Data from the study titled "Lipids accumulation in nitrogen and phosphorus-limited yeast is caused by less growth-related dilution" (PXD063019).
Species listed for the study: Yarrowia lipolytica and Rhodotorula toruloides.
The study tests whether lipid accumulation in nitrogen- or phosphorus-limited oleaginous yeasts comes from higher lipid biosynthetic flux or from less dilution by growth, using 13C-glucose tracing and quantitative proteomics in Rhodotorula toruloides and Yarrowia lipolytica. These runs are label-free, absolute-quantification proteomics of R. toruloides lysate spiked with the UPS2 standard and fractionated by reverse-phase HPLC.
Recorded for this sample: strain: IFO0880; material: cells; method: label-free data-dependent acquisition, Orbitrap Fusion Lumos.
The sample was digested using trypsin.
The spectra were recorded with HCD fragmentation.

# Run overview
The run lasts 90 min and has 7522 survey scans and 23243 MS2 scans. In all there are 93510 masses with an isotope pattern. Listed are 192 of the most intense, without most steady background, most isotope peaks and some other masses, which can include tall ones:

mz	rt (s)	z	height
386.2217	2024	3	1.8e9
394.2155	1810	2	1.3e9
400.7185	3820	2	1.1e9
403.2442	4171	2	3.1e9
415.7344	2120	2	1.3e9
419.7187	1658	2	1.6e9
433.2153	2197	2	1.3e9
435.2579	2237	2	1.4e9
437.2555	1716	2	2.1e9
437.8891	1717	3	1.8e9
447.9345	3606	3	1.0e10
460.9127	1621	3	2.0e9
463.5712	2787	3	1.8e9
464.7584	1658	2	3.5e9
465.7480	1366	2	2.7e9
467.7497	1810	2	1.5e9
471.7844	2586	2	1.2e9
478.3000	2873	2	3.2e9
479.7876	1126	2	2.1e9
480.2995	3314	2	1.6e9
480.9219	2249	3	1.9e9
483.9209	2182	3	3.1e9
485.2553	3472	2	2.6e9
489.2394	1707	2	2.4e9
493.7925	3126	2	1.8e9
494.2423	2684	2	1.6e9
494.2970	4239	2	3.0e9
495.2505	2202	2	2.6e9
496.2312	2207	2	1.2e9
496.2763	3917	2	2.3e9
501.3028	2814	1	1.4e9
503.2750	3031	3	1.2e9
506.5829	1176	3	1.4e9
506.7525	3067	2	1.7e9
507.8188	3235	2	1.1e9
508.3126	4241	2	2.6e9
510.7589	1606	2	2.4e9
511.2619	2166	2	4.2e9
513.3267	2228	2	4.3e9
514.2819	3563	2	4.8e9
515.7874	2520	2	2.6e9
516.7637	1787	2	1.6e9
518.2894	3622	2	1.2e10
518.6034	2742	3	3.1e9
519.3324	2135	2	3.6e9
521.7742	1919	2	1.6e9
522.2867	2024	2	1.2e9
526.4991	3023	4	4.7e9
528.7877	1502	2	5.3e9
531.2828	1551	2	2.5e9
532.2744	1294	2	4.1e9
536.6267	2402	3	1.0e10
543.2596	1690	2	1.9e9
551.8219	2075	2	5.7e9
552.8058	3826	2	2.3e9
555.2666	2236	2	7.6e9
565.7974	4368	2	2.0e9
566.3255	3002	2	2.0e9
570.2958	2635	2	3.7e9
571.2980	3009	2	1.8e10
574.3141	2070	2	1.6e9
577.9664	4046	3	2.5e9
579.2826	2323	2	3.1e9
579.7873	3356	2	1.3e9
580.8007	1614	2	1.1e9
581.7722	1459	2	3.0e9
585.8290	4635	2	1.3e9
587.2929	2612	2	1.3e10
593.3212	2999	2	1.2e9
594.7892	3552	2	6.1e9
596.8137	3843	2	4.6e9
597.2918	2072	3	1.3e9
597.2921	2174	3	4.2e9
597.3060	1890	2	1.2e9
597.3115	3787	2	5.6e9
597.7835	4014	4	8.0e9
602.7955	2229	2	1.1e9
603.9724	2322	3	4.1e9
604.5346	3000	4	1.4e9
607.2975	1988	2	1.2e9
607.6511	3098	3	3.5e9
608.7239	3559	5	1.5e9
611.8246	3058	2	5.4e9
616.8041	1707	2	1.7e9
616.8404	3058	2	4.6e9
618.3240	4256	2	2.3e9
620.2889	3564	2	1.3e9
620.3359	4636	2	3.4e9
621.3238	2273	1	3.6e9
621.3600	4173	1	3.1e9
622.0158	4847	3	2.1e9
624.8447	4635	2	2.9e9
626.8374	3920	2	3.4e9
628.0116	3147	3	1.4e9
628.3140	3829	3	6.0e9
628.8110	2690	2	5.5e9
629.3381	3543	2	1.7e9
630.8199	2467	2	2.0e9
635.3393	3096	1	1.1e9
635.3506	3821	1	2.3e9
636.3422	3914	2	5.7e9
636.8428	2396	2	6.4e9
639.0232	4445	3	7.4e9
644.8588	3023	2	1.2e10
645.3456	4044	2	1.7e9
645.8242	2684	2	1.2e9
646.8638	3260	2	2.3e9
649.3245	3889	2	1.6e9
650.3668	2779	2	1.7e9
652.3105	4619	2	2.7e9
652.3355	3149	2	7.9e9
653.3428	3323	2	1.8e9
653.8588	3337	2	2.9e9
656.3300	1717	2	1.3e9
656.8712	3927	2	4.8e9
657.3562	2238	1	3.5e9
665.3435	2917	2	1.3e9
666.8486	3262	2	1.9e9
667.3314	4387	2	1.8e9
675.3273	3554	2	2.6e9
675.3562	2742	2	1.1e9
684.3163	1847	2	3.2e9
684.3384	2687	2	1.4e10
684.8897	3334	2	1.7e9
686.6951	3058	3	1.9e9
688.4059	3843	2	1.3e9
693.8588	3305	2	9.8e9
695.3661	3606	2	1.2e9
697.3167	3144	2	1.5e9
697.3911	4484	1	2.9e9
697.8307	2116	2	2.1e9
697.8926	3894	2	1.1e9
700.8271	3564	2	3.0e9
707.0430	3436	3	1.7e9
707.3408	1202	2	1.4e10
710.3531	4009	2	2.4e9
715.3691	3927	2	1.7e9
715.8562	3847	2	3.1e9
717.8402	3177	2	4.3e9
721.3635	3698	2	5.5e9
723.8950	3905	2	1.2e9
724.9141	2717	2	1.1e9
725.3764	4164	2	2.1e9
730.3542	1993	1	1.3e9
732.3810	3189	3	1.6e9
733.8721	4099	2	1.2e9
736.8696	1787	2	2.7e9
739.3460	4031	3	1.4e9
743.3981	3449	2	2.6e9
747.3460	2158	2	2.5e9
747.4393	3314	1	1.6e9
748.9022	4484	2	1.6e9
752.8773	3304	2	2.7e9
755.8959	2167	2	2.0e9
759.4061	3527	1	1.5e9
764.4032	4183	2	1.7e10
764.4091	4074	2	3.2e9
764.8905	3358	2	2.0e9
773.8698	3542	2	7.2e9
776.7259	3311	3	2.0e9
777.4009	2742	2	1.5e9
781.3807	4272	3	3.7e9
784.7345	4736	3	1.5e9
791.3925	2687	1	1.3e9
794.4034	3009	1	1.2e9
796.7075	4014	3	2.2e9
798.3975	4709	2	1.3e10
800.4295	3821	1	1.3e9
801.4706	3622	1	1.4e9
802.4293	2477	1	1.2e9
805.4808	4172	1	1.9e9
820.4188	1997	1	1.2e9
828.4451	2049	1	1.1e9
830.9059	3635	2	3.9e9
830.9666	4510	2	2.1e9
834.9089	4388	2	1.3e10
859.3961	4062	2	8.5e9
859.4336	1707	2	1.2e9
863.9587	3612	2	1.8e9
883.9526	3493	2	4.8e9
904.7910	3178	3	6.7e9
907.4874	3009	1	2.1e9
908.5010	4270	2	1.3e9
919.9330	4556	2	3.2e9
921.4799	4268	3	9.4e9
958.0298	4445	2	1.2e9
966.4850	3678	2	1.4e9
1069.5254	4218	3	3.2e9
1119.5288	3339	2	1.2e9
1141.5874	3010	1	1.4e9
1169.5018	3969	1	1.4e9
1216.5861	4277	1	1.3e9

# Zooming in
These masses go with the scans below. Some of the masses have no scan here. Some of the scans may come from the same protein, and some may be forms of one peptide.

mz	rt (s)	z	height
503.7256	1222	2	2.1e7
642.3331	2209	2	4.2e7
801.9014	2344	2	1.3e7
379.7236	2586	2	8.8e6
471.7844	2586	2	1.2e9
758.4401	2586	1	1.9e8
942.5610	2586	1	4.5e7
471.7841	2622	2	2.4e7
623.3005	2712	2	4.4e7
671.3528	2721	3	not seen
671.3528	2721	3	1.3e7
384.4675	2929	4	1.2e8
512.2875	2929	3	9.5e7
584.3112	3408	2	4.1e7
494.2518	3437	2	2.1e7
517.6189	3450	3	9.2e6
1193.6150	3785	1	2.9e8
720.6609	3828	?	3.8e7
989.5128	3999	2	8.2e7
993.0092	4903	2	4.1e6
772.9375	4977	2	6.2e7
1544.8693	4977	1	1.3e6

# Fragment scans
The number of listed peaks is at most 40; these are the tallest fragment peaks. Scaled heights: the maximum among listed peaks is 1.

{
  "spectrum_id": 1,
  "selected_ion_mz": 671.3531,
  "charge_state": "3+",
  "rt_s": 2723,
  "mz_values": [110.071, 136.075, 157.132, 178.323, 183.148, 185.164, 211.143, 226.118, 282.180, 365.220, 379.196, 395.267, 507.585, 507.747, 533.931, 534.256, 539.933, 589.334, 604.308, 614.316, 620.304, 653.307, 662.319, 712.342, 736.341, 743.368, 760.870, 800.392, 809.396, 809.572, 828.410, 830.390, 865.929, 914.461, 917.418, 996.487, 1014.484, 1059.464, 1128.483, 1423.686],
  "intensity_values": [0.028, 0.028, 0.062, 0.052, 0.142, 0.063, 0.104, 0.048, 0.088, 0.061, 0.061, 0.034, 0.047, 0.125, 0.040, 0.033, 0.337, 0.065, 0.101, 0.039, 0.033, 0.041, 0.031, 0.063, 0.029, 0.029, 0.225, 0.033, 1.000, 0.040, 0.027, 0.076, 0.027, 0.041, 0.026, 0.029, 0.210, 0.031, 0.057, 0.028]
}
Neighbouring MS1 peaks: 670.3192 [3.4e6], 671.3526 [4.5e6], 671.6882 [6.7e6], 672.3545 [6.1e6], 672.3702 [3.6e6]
Putative peptide: AIPLPPPSPQPSSEATAHSK (confidence 99%)
Source protein: Sensitive to high expression protein 9, mitochondrial (AAT19DRAFT_8694, A0A2T0AHZ4)
Annotated peaks: 110.071 (Imm-H), 157.132 (a2), 183.148 (internal-IP-CO), 211.143 (internal-IP), 226.118 (internal-PQ), 282.180 (b3), 379.196 (internal-PPPS), 395.267 (b4), 507.747 (y10++), 589.334 (internal-PLPPPS), 604.308 (internal-PPPSPQ), 614.316 (y6), 620.304 (y12++), 712.342 (y14++), 743.368 (y7), 760.870 (y15++), 800.392 (y16-H2O++), 809.396 (y16++), 830.390 (y8), 865.929 (y17++), 914.461 (y18++), 917.418 (y9), 996.487 (y10-H2O), 1014.484 (y10), 1423.686 (y14)

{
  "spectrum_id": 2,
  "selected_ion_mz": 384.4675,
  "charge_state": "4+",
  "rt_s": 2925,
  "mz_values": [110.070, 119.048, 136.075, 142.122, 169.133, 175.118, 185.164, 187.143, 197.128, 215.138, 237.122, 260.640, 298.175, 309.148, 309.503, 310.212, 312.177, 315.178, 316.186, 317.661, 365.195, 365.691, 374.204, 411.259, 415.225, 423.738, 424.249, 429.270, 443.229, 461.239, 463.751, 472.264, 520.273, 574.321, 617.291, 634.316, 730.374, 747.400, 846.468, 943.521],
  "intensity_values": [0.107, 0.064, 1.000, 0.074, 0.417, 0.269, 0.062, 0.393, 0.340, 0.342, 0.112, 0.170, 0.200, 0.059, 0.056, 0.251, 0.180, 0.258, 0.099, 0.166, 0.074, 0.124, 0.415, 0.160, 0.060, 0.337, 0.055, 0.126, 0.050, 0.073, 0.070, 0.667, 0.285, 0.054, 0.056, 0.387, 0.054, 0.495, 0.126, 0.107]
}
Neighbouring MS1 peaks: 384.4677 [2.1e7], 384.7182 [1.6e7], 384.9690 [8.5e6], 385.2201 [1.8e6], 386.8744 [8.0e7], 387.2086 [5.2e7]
Putative peptide: ITLTYPVLNHAHR (confidence 99%)
Source protein: 6-phosphogluconolactonase (RHTO0S_27e00298g, A0A061BJ87)
Annotated peaks: 110.070 (Imm-H), 136.075 (Imm-Y), 175.118 (y1), 187.143 (a2), 197.128 (b2-H2O), 215.138 (b2), 260.640 (y4++), 298.175 (internal-TLT-H2O), 309.148 (y5-NH3++), 310.212 (b3-H2O), 312.177 (y2), 315.178 (y8+++), 316.186 (internal-TLT), 317.661 (y5++), 365.195 (internal-LNH), 365.691 (y6-NH3++), 374.204 (y6++), 411.259 (b4-H2O), 415.225 (y7-NH3++), 423.738 (y7++), 429.270 (b4), 461.239 (internal-TYPV), 463.751 (y8-NH3++), 472.264 (y8++), 520.273 (y4), 574.321 (b5-H2O), 617.291 (y5-NH3), 634.316 (y5), 730.374 (y6-NH3), 747.400 (y6), 846.468 (y7), 943.521 (y8)

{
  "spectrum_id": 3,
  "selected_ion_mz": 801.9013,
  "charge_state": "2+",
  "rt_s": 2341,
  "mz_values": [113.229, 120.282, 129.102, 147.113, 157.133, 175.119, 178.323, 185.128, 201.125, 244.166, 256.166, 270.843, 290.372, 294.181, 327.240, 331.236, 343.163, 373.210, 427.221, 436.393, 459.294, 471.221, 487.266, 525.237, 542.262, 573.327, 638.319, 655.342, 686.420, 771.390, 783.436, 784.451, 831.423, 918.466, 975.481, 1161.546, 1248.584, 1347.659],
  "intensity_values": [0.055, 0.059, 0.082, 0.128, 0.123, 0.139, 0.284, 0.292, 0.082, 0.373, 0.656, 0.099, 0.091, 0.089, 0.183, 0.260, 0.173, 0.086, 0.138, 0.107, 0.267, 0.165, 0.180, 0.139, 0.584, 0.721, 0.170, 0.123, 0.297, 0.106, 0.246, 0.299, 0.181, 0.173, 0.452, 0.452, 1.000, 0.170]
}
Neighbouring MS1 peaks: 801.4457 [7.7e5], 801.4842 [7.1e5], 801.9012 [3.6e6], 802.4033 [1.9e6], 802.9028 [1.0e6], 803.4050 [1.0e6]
Putative peptide: IAAVSGEGSGGGGIEDVK (confidence 90%)
Source protein: P-loop containing nucleoside triphosphate hydrolase protein (AAT19DRAFT_15801, A0A2T0A4V6)
Annotated peaks: 129.102 (y1-H2O), 147.113 (y1), 157.133 (a2), 185.128 (b2), 256.166 (b3), 831.423 (y9), 918.466 (y10), 975.481 (y11), 1161.546 (y13), 1248.584 (y14), 1347.659 (y15)

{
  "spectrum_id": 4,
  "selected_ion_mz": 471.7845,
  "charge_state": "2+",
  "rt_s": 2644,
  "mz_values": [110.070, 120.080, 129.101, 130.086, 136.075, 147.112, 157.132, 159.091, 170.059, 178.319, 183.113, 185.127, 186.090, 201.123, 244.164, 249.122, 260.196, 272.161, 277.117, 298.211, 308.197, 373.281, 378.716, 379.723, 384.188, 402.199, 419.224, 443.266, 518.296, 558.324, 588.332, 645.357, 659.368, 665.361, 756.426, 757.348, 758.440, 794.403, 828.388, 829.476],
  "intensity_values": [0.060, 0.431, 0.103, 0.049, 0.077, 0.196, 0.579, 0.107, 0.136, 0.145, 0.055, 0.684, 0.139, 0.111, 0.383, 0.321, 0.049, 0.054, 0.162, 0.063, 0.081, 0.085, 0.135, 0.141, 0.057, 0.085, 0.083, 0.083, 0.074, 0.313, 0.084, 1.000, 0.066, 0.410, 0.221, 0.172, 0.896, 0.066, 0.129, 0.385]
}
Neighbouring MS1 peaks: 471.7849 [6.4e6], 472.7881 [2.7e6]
Putative peptide: IAISGGSLPK (confidence 99%)
Source protein: 6-phosphogluconolactonase (RHTO0S_27e00298g, A0A061BJ87)
Annotated peaks: 129.101 (y1-H2O), 130.086 (y1-NH3), 147.112 (y1), 157.132 (a2), 183.113 (internal-IS-H2O), 185.127 (b2), 201.123 (internal-IS), 244.164 (y2), 272.161 (internal-AIS), 298.211 (b3), 379.723 (y8++), 558.324 (y6), 645.357 (y7), 758.440 (y8), 829.476 (y9)

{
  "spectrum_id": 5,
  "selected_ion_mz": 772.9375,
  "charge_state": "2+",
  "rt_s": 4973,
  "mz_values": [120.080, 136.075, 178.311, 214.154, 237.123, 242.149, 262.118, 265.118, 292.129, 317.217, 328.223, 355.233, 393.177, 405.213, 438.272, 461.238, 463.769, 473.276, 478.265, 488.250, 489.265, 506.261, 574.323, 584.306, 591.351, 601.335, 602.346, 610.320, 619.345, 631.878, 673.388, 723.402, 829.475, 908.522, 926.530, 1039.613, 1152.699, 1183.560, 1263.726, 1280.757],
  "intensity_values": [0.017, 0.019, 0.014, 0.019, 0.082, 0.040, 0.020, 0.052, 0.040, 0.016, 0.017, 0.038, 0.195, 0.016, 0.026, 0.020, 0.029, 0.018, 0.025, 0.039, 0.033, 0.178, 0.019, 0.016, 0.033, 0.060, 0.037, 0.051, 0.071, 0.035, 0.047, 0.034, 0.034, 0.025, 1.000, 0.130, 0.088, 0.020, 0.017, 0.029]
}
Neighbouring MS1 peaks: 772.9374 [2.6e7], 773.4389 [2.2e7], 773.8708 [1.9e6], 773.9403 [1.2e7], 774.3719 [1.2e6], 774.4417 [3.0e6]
Putative peptide: TYQLLPGVAIGDIGK (confidence 99%)
Source protein: Acyl-coenzyme A oxidase (FGENESH: predicted gene_11.7, A0A0K3CME7)
Annotated peaks: 136.075 (Imm-Y), 214.154 (internal-QL-CO), 237.123 (a2), 242.149 (internal-QL), 265.118 (b2), 292.129 (internal-YQ), 317.217 (y3), 355.233 (internal-QLL), 393.177 (b3), 405.213 (internal-YQL), 438.272 (internal-PGVAI), 463.769 (y10++), 478.265 (a4), 488.250 (b4-H2O), 489.265 (y5), 506.261 (b4), 591.351 (a5), 601.335 (b5-H2O), 602.346 (y6), 619.345 (b5), 631.878 (y13-H2O++), 673.388 (y7), 829.475 (y9), 908.522 (y10-H2O), 926.530 (y10), 1039.613 (y11), 1152.699 (y12), 1263.726 (y13-NH3), 1280.757 (y13)

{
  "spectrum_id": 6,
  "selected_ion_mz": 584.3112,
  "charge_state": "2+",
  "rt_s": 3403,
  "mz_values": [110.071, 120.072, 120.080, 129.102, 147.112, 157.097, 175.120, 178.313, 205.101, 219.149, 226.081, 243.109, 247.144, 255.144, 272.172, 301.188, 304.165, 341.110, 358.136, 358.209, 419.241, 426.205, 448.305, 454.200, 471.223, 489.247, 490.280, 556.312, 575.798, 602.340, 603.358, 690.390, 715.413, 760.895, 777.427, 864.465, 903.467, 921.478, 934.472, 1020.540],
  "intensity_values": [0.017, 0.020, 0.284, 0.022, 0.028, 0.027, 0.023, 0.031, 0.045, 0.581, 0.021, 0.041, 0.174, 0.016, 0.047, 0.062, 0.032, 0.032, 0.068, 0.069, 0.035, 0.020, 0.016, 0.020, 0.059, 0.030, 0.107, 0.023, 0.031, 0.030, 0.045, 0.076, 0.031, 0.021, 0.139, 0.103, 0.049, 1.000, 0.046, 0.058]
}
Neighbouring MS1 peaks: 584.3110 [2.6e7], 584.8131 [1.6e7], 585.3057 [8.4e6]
Putative peptide: FVGSSSIAFPR (confidence 99%)
Source protein: 6-phosphogluconolactonase (RHTO0S_27e00298g, A0A061BJ87)
Annotated peaks: 120.080 (Imm-F), 129.102 (internal-VG-CO), 157.097 (internal-VG), 175.120 (y1), 219.149 (a2), 247.144 (b2), 255.144 (y2-NH3), 272.172 (y2), 304.165 (b3), 419.241 (y3), 490.280 (y4), 575.798 (p-NH3++), 603.358 (y5), 690.390 (y6), 777.427 (y7), 864.465 (y8), 903.467 (y9-H2O), 921.478 (y9), 1020.540 (y10)

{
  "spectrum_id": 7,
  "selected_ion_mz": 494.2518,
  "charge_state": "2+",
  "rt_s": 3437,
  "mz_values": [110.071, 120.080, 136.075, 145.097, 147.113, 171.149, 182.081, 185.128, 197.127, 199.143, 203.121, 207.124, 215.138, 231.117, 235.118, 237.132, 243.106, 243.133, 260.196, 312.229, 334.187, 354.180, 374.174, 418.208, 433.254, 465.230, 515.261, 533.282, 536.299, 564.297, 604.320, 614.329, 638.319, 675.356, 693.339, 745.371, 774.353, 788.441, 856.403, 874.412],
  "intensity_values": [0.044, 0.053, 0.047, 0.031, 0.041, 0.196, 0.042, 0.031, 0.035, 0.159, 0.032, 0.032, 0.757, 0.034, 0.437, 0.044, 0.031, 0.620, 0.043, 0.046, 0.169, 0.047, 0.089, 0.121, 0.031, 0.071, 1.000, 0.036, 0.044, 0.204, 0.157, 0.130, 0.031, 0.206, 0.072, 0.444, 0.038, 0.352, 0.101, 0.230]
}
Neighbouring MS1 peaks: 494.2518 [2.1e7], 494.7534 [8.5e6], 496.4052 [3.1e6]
Putative peptide: LEMVPHVY (confidence 99%)
Source protein: P-loop containing nucleoside triphosphate hydrolase protein (AAT19DRAFT_15801, A0A2T0A4V6)
Annotated peaks: 110.071 (Imm-H), 136.075 (Imm-Y), 182.081 (y1), 197.127 (internal-VP), 203.121 (internal-MV-CO), 207.124 (internal-PH-CO), 215.138 (a2), 231.117 (internal-MV), 235.118 (internal-PH), 237.132 (internal-HV), 243.133 (b2), 334.187 (internal-VPH), 354.180 (b6++), 374.174 (b3), 418.208 (y3), 433.254 (internal-VPHV), 465.230 (internal-MVPH), 515.261 (y4), 614.329 (y5), 745.371 (y6), 856.403 (y7-H2O), 874.412 (y7)

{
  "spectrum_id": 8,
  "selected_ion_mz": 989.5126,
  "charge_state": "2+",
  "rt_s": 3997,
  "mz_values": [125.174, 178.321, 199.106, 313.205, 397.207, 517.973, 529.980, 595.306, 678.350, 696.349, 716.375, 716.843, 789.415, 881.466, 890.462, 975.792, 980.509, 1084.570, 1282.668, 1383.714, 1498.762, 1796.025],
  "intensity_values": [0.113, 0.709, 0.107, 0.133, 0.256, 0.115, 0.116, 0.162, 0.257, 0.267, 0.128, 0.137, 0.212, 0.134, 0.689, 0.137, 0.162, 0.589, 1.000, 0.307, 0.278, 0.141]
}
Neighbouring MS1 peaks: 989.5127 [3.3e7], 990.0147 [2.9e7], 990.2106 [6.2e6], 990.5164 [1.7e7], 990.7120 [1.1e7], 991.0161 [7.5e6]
Putative peptide: PTPLADTPTPPTPMETIAK (confidence 90%)
Source protein: Acyl-coenzyme A oxidase (FGENESH: predicted gene_11.7, A0A0K3CME7)
Annotated peaks: 199.106 (b2), 397.207 (internal-PLAD), 595.306 (b6), 678.350 (b7-H2O), 696.349 (b7), 789.415 (y7), 890.462 (y8), 980.509 (p-H2O++), 1084.570 (y10), 1282.668 (y12), 1383.714 (y13)

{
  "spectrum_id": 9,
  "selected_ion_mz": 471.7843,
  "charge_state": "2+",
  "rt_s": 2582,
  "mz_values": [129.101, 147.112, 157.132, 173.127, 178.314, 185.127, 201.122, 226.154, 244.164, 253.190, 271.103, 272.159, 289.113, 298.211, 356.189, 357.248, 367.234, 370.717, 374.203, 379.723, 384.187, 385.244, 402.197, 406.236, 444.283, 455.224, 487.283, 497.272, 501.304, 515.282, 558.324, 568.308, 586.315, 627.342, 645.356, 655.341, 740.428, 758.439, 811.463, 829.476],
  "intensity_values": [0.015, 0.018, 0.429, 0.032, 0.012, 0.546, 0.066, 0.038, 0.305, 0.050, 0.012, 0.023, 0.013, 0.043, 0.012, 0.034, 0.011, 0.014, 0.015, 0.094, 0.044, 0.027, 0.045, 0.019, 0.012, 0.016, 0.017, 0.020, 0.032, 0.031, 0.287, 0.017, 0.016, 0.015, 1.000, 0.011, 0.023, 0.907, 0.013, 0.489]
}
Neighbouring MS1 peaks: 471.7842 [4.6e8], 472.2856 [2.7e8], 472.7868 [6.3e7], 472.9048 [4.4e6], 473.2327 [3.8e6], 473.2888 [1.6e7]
Same precursor as scan 4. Recurring here: that scan's b3, y1, y2, y6, y7, y8, y8++ and y9.
Putative peptide: IAISGGSLPK (confidence 99%)
Source protein: 6-phosphogluconolactonase (RHTO0S_27e00298g, A0A061BJ87)
Annotated peaks: 129.101 (y1-H2O), 147.112 (y1), 157.132 (a2), 173.127 (internal-IS-CO), 185.127 (b2), 201.122 (internal-IS), 226.154 (y2-H2O), 244.164 (y2), 272.159 (internal-AIS), 289.113 (internal-SGGS), 298.211 (b3), 357.248 (y3), 367.234 (b4-H2O), 370.717 (y8-H2O++), 379.723 (y8++), 385.244 (b4), 406.236 (y9-H2O++), 444.283 (y4), 501.304 (y5), 558.324 (y6), 568.308 (b7-H2O), 586.315 (b7), 627.342 (y7-H2O), 645.356 (y7), 740.428 (y8-H2O), 758.439 (y8), 811.463 (y9-H2O), 829.476 (y9)

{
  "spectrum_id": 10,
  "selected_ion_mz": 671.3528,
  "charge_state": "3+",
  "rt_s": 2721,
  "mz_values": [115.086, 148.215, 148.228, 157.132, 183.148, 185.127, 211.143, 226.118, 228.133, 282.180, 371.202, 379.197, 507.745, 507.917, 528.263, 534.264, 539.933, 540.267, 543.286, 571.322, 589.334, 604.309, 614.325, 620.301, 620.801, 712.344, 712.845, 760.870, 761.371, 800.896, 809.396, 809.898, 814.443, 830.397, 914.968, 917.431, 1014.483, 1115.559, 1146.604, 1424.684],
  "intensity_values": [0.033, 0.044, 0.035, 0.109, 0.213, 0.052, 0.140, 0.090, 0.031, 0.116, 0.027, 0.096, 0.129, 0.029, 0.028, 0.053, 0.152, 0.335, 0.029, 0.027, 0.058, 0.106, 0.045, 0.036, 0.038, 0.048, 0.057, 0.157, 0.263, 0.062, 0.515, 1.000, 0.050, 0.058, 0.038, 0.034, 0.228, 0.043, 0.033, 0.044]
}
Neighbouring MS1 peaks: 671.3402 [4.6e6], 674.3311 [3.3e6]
Same precursor as scan 1 and at about the same time. Shared peaks include that scan's y8, y9, y10, y10++, y12++, y14++, y15++ and y16++.
Putative peptide: AIPLPPPSPQPSSEATAHSK (confidence 99%)
Source protein: Sensitive to high expression protein 9, mitochondrial (AAT19DRAFT_8694, A0A2T0AHZ4)
Annotated peaks: 157.132 (a2), 185.127 (b2), 282.180 (b3), 371.202 (y3), 379.197 (internal-PPPS), 507.745 (y10++), 543.286 (y5), 589.334 (internal-PLPPPS), 604.309 (internal-PPPSPQ), 614.325 (y6), 620.301 (y12++), 620.801 (y12++ iso1), 712.344 (y14++), 712.845 (y14++ iso1), 760.870 (y15++), 761.371 (y15++ iso1), 809.396 (y16++), 809.898 (y16++ iso1), 830.397 (y8), 917.431 (y9), 1014.483 (y10)

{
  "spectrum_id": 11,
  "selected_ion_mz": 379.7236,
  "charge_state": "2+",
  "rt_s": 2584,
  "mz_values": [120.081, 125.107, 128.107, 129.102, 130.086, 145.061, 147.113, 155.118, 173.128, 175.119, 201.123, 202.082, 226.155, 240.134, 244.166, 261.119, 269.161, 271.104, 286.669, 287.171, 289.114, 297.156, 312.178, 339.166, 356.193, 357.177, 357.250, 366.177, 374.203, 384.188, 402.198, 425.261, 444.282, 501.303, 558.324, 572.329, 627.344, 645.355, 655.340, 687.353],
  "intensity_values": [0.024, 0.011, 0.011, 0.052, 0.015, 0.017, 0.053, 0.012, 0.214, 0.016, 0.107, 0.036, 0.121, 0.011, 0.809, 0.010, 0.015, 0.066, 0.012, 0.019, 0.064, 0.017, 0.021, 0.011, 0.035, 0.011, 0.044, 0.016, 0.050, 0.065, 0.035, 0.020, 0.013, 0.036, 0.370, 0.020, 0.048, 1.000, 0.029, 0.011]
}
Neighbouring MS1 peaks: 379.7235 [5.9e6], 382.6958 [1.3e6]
Compared with scan 9, this peptide measures about 184.12 Da lighter. The two peak together, so the shorter may have broken off the longer in the ion source. Recurring here: scan 9's y1, y2, y3, y4, y5, y6 and y7. Moved by the same mass: scan 9's b4 to 201.123 (b2 here), b7 to 402.198 (b5 here).
Putative peptide: ISGGSLPK (confidence 99%)
Source protein: 6-phosphogluconolactonase (RHTO0S_27e00298g, A0A061BJ87)
Annotated peaks: 129.102 (y1-H2O), 130.086 (y1-NH3), 145.061 (internal-SG), 147.113 (y1), 173.128 (a2), 201.123 (b2), 202.082 (internal-SGG), 226.155 (y2-H2O), 240.134 (b3-H2O), 244.166 (y2), 289.114 (internal-SGGS), 297.156 (b4-H2O), 357.250 (y3), 374.203 (a5), 384.188 (b5-H2O), 402.198 (b5), 444.282 (y4), 501.303 (y5), 558.324 (y6), 627.344 (y7-H2O), 645.355 (y7)

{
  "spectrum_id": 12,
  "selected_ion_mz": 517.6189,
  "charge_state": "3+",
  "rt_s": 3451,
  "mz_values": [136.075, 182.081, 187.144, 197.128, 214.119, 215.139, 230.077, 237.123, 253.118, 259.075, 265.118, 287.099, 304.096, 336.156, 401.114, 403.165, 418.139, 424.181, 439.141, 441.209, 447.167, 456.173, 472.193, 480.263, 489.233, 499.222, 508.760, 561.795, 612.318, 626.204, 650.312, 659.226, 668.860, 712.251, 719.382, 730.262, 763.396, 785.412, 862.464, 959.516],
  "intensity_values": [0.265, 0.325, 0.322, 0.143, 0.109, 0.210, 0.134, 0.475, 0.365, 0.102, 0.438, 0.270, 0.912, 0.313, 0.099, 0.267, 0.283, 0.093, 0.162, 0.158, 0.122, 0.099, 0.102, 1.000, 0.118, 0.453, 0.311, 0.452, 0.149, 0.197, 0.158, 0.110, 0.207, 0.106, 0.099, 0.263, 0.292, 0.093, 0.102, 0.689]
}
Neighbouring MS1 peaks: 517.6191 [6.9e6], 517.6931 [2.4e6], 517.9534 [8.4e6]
Putative peptide: ITLTYPVLNH[Oxidation]AHR (confidence 40%); or ITLTYPVLNHAH[Oxidation]R (confidence 35%)
Source protein: 6-phosphogluconolactonase (RHTO0S_27e00298g, A0A061BJ87), if the peptide is right
Annotated peaks, assuming the first: 136.075 (Imm-Y), 187.144 (a2), 197.128 (b2-H2O), 215.139 (b2), 480.263 (y8++), 561.795 (y9++), 612.318 (y10++), 650.312 (y5), 668.860 (y11++), 719.382 (y12++), 763.396 (y6), 862.464 (y7), 959.516 (y8)

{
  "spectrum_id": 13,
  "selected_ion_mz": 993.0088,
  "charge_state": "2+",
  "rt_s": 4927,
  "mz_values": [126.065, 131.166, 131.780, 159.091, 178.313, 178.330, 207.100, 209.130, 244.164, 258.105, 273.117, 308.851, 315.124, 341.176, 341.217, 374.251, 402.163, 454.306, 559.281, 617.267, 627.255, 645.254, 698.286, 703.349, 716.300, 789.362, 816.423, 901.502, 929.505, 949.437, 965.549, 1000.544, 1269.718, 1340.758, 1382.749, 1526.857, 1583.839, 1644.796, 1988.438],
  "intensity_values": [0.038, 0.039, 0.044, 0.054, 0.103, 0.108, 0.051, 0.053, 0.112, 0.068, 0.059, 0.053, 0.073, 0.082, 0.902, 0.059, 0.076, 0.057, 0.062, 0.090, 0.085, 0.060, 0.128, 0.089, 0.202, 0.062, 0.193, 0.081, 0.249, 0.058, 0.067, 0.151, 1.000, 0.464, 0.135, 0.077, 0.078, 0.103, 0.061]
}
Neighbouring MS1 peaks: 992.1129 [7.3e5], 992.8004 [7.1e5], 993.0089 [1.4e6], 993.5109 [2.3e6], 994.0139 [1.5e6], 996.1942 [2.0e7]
Putative peptide: GSQEGWAPSNYLQLIPPK (confidence 90%)
Source protein: P-loop containing nucleoside triphosphate hydrolase protein (AAT19DRAFT_15801, A0A2T0A4V6)
Annotated peaks: 159.091 (Imm-W), 244.164 (y2), 273.117 (b3), 341.217 (y3), 402.163 (b4), 454.306 (y4), 617.267 (a6), 627.255 (b6-H2O), 645.254 (b6), 698.286 (b7-H2O), 716.300 (b7), 1269.718 (y11), 1340.758 (y12), 1526.857 (y13), 1583.839 (y14), 1644.796 (b15)

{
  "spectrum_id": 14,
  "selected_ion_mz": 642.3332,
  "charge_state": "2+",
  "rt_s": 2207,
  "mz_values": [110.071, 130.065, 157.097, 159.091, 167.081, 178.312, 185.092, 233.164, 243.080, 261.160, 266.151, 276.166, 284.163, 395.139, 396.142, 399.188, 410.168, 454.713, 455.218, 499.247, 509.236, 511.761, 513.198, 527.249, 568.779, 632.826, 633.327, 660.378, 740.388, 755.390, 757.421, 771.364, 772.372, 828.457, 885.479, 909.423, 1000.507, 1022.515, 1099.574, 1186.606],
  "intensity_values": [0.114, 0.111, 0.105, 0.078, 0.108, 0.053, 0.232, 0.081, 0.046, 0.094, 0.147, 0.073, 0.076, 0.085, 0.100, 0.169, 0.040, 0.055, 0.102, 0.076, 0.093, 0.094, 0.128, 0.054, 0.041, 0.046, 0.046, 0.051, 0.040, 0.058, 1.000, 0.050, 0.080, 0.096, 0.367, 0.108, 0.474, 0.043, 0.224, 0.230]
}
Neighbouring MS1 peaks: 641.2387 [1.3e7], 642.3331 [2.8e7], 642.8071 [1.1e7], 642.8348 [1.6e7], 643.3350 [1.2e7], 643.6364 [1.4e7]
Putative peptide: PSVDGAPGVVETR (confidence 99%)
Source protein: DNA 3'-5' helicase (FGENESH: predicted gene_15.198, A0A0K3CUU3)
Annotated peaks: 157.097 (a2), 167.081 (b2-H2O), 185.092 (b2), 266.151 (b3-H2O), 276.166 (y2), 284.163 (b3), 399.188 (b4), 509.236 (b6-H2O), 527.249 (b6), 633.327 (p-H2O++), 740.388 (y7-NH3), 757.421 (y7), 828.457 (y8), 885.479 (y9), 1000.507 (y10), 1099.574 (y11), 1186.606 (y12)

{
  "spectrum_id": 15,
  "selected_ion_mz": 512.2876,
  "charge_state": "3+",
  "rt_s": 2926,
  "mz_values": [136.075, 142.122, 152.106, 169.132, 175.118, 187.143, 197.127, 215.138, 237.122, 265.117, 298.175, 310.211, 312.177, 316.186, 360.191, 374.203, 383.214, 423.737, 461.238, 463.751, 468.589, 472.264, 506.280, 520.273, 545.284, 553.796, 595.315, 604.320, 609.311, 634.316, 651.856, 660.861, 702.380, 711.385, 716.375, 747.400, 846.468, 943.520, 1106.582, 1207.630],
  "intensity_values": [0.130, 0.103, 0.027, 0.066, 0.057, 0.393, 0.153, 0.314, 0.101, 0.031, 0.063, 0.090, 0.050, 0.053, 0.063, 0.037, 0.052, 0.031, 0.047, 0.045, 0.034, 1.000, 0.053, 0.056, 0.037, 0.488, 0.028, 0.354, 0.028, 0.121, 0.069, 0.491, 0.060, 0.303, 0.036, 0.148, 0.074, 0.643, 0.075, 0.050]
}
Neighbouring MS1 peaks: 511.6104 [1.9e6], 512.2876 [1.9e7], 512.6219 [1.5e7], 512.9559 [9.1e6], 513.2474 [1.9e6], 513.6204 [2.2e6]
Same neutral mass as scan 2, in a different charge state and at about the same time. The peaks in common include that scan's y4, y5, y6, y6++, y7, y7++, y8 and y8++.
Putative peptide: ITLTYPVLNHAHR (confidence 99%)
Source protein: 6-phosphogluconolactonase (RHTO0S_27e00298g, A0A061BJ87)
Annotated peaks: 136.075 (Imm-Y), 175.118 (y1), 187.143 (a2), 197.127 (b2-H2O), 215.138 (b2), 237.122 (internal-TY-CO), 265.117 (internal-TY), 298.175 (internal-TLT-H2O), 310.211 (b3-H2O), 312.177 (y2), 316.186 (internal-TLT), 360.191 (internal-YPV), 374.203 (y6++), 383.214 (y3), 423.737 (y7++), 461.238 (internal-TYPV), 463.751 (y8-NH3++), 472.264 (y8++), 506.280 (p-H2O+++), 520.273 (y4), 545.284 (y9-NH3++), 553.796 (y9++), 595.315 (y10-H2O++), 604.320 (y10++), 634.316 (y5), 651.856 (y11-H2O++), 660.861 (y11++), 702.380 (y12-H2O++), 711.385 (y12++), 747.400 (y6), 846.468 (y7), 943.520 (y8), 1106.582 (y9), 1207.630 (y10)

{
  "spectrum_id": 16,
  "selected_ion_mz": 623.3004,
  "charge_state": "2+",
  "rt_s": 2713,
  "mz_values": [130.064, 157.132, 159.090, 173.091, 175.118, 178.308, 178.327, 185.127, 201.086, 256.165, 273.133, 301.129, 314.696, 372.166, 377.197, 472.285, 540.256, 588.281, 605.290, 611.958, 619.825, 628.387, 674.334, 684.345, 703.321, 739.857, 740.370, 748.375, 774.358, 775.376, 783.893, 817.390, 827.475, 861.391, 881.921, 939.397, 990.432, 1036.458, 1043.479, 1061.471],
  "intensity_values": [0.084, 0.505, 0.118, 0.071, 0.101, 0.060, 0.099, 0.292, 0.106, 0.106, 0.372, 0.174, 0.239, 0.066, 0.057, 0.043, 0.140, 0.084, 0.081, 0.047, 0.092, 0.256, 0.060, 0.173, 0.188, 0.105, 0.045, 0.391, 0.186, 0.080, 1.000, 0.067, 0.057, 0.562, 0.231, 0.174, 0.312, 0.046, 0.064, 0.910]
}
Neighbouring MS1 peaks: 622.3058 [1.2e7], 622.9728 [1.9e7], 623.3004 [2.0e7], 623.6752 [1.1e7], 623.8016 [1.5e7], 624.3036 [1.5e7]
Putative peptide: AIAESAYYAMR (confidence 99%)
Source protein: P-loop containing nucleoside triphosphate hydrolase protein (AAT19DRAFT_15801, A0A2T0A4V6)
Annotated peaks: 157.132 (a2), 173.091 (internal-AE-CO), 175.118 (y1), 185.127 (b2), 201.086 (internal-AE), 256.165 (b3), 377.197 (y3), 540.256 (y4), 703.321 (y5), 774.358 (y6), 861.391 (y7), 990.432 (y8), 1061.471 (y9)

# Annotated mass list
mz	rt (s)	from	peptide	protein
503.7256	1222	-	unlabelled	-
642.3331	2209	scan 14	PSVDGAPGVVETR	DNA 3'-5' helicase (A0A0K3CUU3)
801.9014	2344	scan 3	IAAVSGEGSGGGGIEDVK	P-loop containing nucleoside triphosphate hydrolase protein (A0A2T0A4V6)
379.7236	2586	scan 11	ISGGSLPK	6-phosphogluconolactonase (A0A061BJ87)
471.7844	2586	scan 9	IAISGGSLPK	6-phosphogluconolactonase (A0A061BJ87)
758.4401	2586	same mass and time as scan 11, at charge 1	ISGGSLPK	6-phosphogluconolactonase (A0A061BJ87)
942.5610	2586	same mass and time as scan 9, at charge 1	IAISGGSLPK	6-phosphogluconolactonase (A0A061BJ87)
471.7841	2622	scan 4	IAISGGSLPK	6-phosphogluconolactonase (A0A061BJ87)
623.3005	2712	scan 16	AIAESAYYAMR	P-loop containing nucleoside triphosphate hydrolase protein (A0A2T0A4V6)
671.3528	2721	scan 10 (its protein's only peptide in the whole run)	AIPLPPPSPQPSSEATAHSK	Sensitive to high expression protein 9, mitochondrial (A0A2T0AHZ4) (rests on one peptide)
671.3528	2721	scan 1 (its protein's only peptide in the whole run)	AIPLPPPSPQPSSEATAHSK	Sensitive to high expression protein 9, mitochondrial (A0A2T0AHZ4) (rests on one peptide)
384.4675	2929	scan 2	ITLTYPVLNHAHR	6-phosphogluconolactonase (A0A061BJ87)
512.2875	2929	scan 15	ITLTYPVLNHAHR	6-phosphogluconolactonase (A0A061BJ87)
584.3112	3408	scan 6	FVGSSSIAFPR	6-phosphogluconolactonase (A0A061BJ87)
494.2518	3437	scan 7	LEMVPHVY	P-loop containing nucleoside triphosphate hydrolase protein (A0A2T0A4V6)
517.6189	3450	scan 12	ITLTYPVLNH[Oxidation]AHR (only a guess)	6-phosphogluconolactonase (A0A061BJ87), if the peptide is right
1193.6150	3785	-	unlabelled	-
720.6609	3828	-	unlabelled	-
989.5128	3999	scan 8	PTPLADTPTPPTPMETIAK	Acyl-coenzyme A oxidase (A0A0K3CME7)
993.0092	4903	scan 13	GSQEGWAPSNYLQLIPPK	P-loop containing nucleoside triphosphate hydrolase protein (A0A2T0A4V6)
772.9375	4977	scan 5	TYQLLPGVAIGDIGK	Acyl-coenzyme A oxidase (A0A0K3CME7)
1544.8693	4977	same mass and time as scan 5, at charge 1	TYQLLPGVAIGDIGK	Acyl-coenzyme A oxidase (A0A0K3CME7)

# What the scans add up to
- Scans 2, 4, 6, 9, 11 and 15: 4 peptides of 6-phosphogluconolactonase (RHTO0S_27e00298g, A0A061BJ87). These scans cover residues 50-59, 139-149 and 194-206 of its 269 residues. Scan 12 may belong here too.
- Scans 3, 7, 13 and 16: 4 peptides of P-loop containing nucleoside triphosphate hydrolase protein (AAT19DRAFT_15801, A0A2T0A4V6). These scans cover residues 108-126, 155-172 and 1110-1127 of its 1392 residues.
- Scans 5 and 8: 2 peptides of Acyl-coenzyme A oxidase (FGENESH: predicted gene_11.7, A0A0K3CME7). These scans cover residues 2-20 and 224-238 of its 728 residues.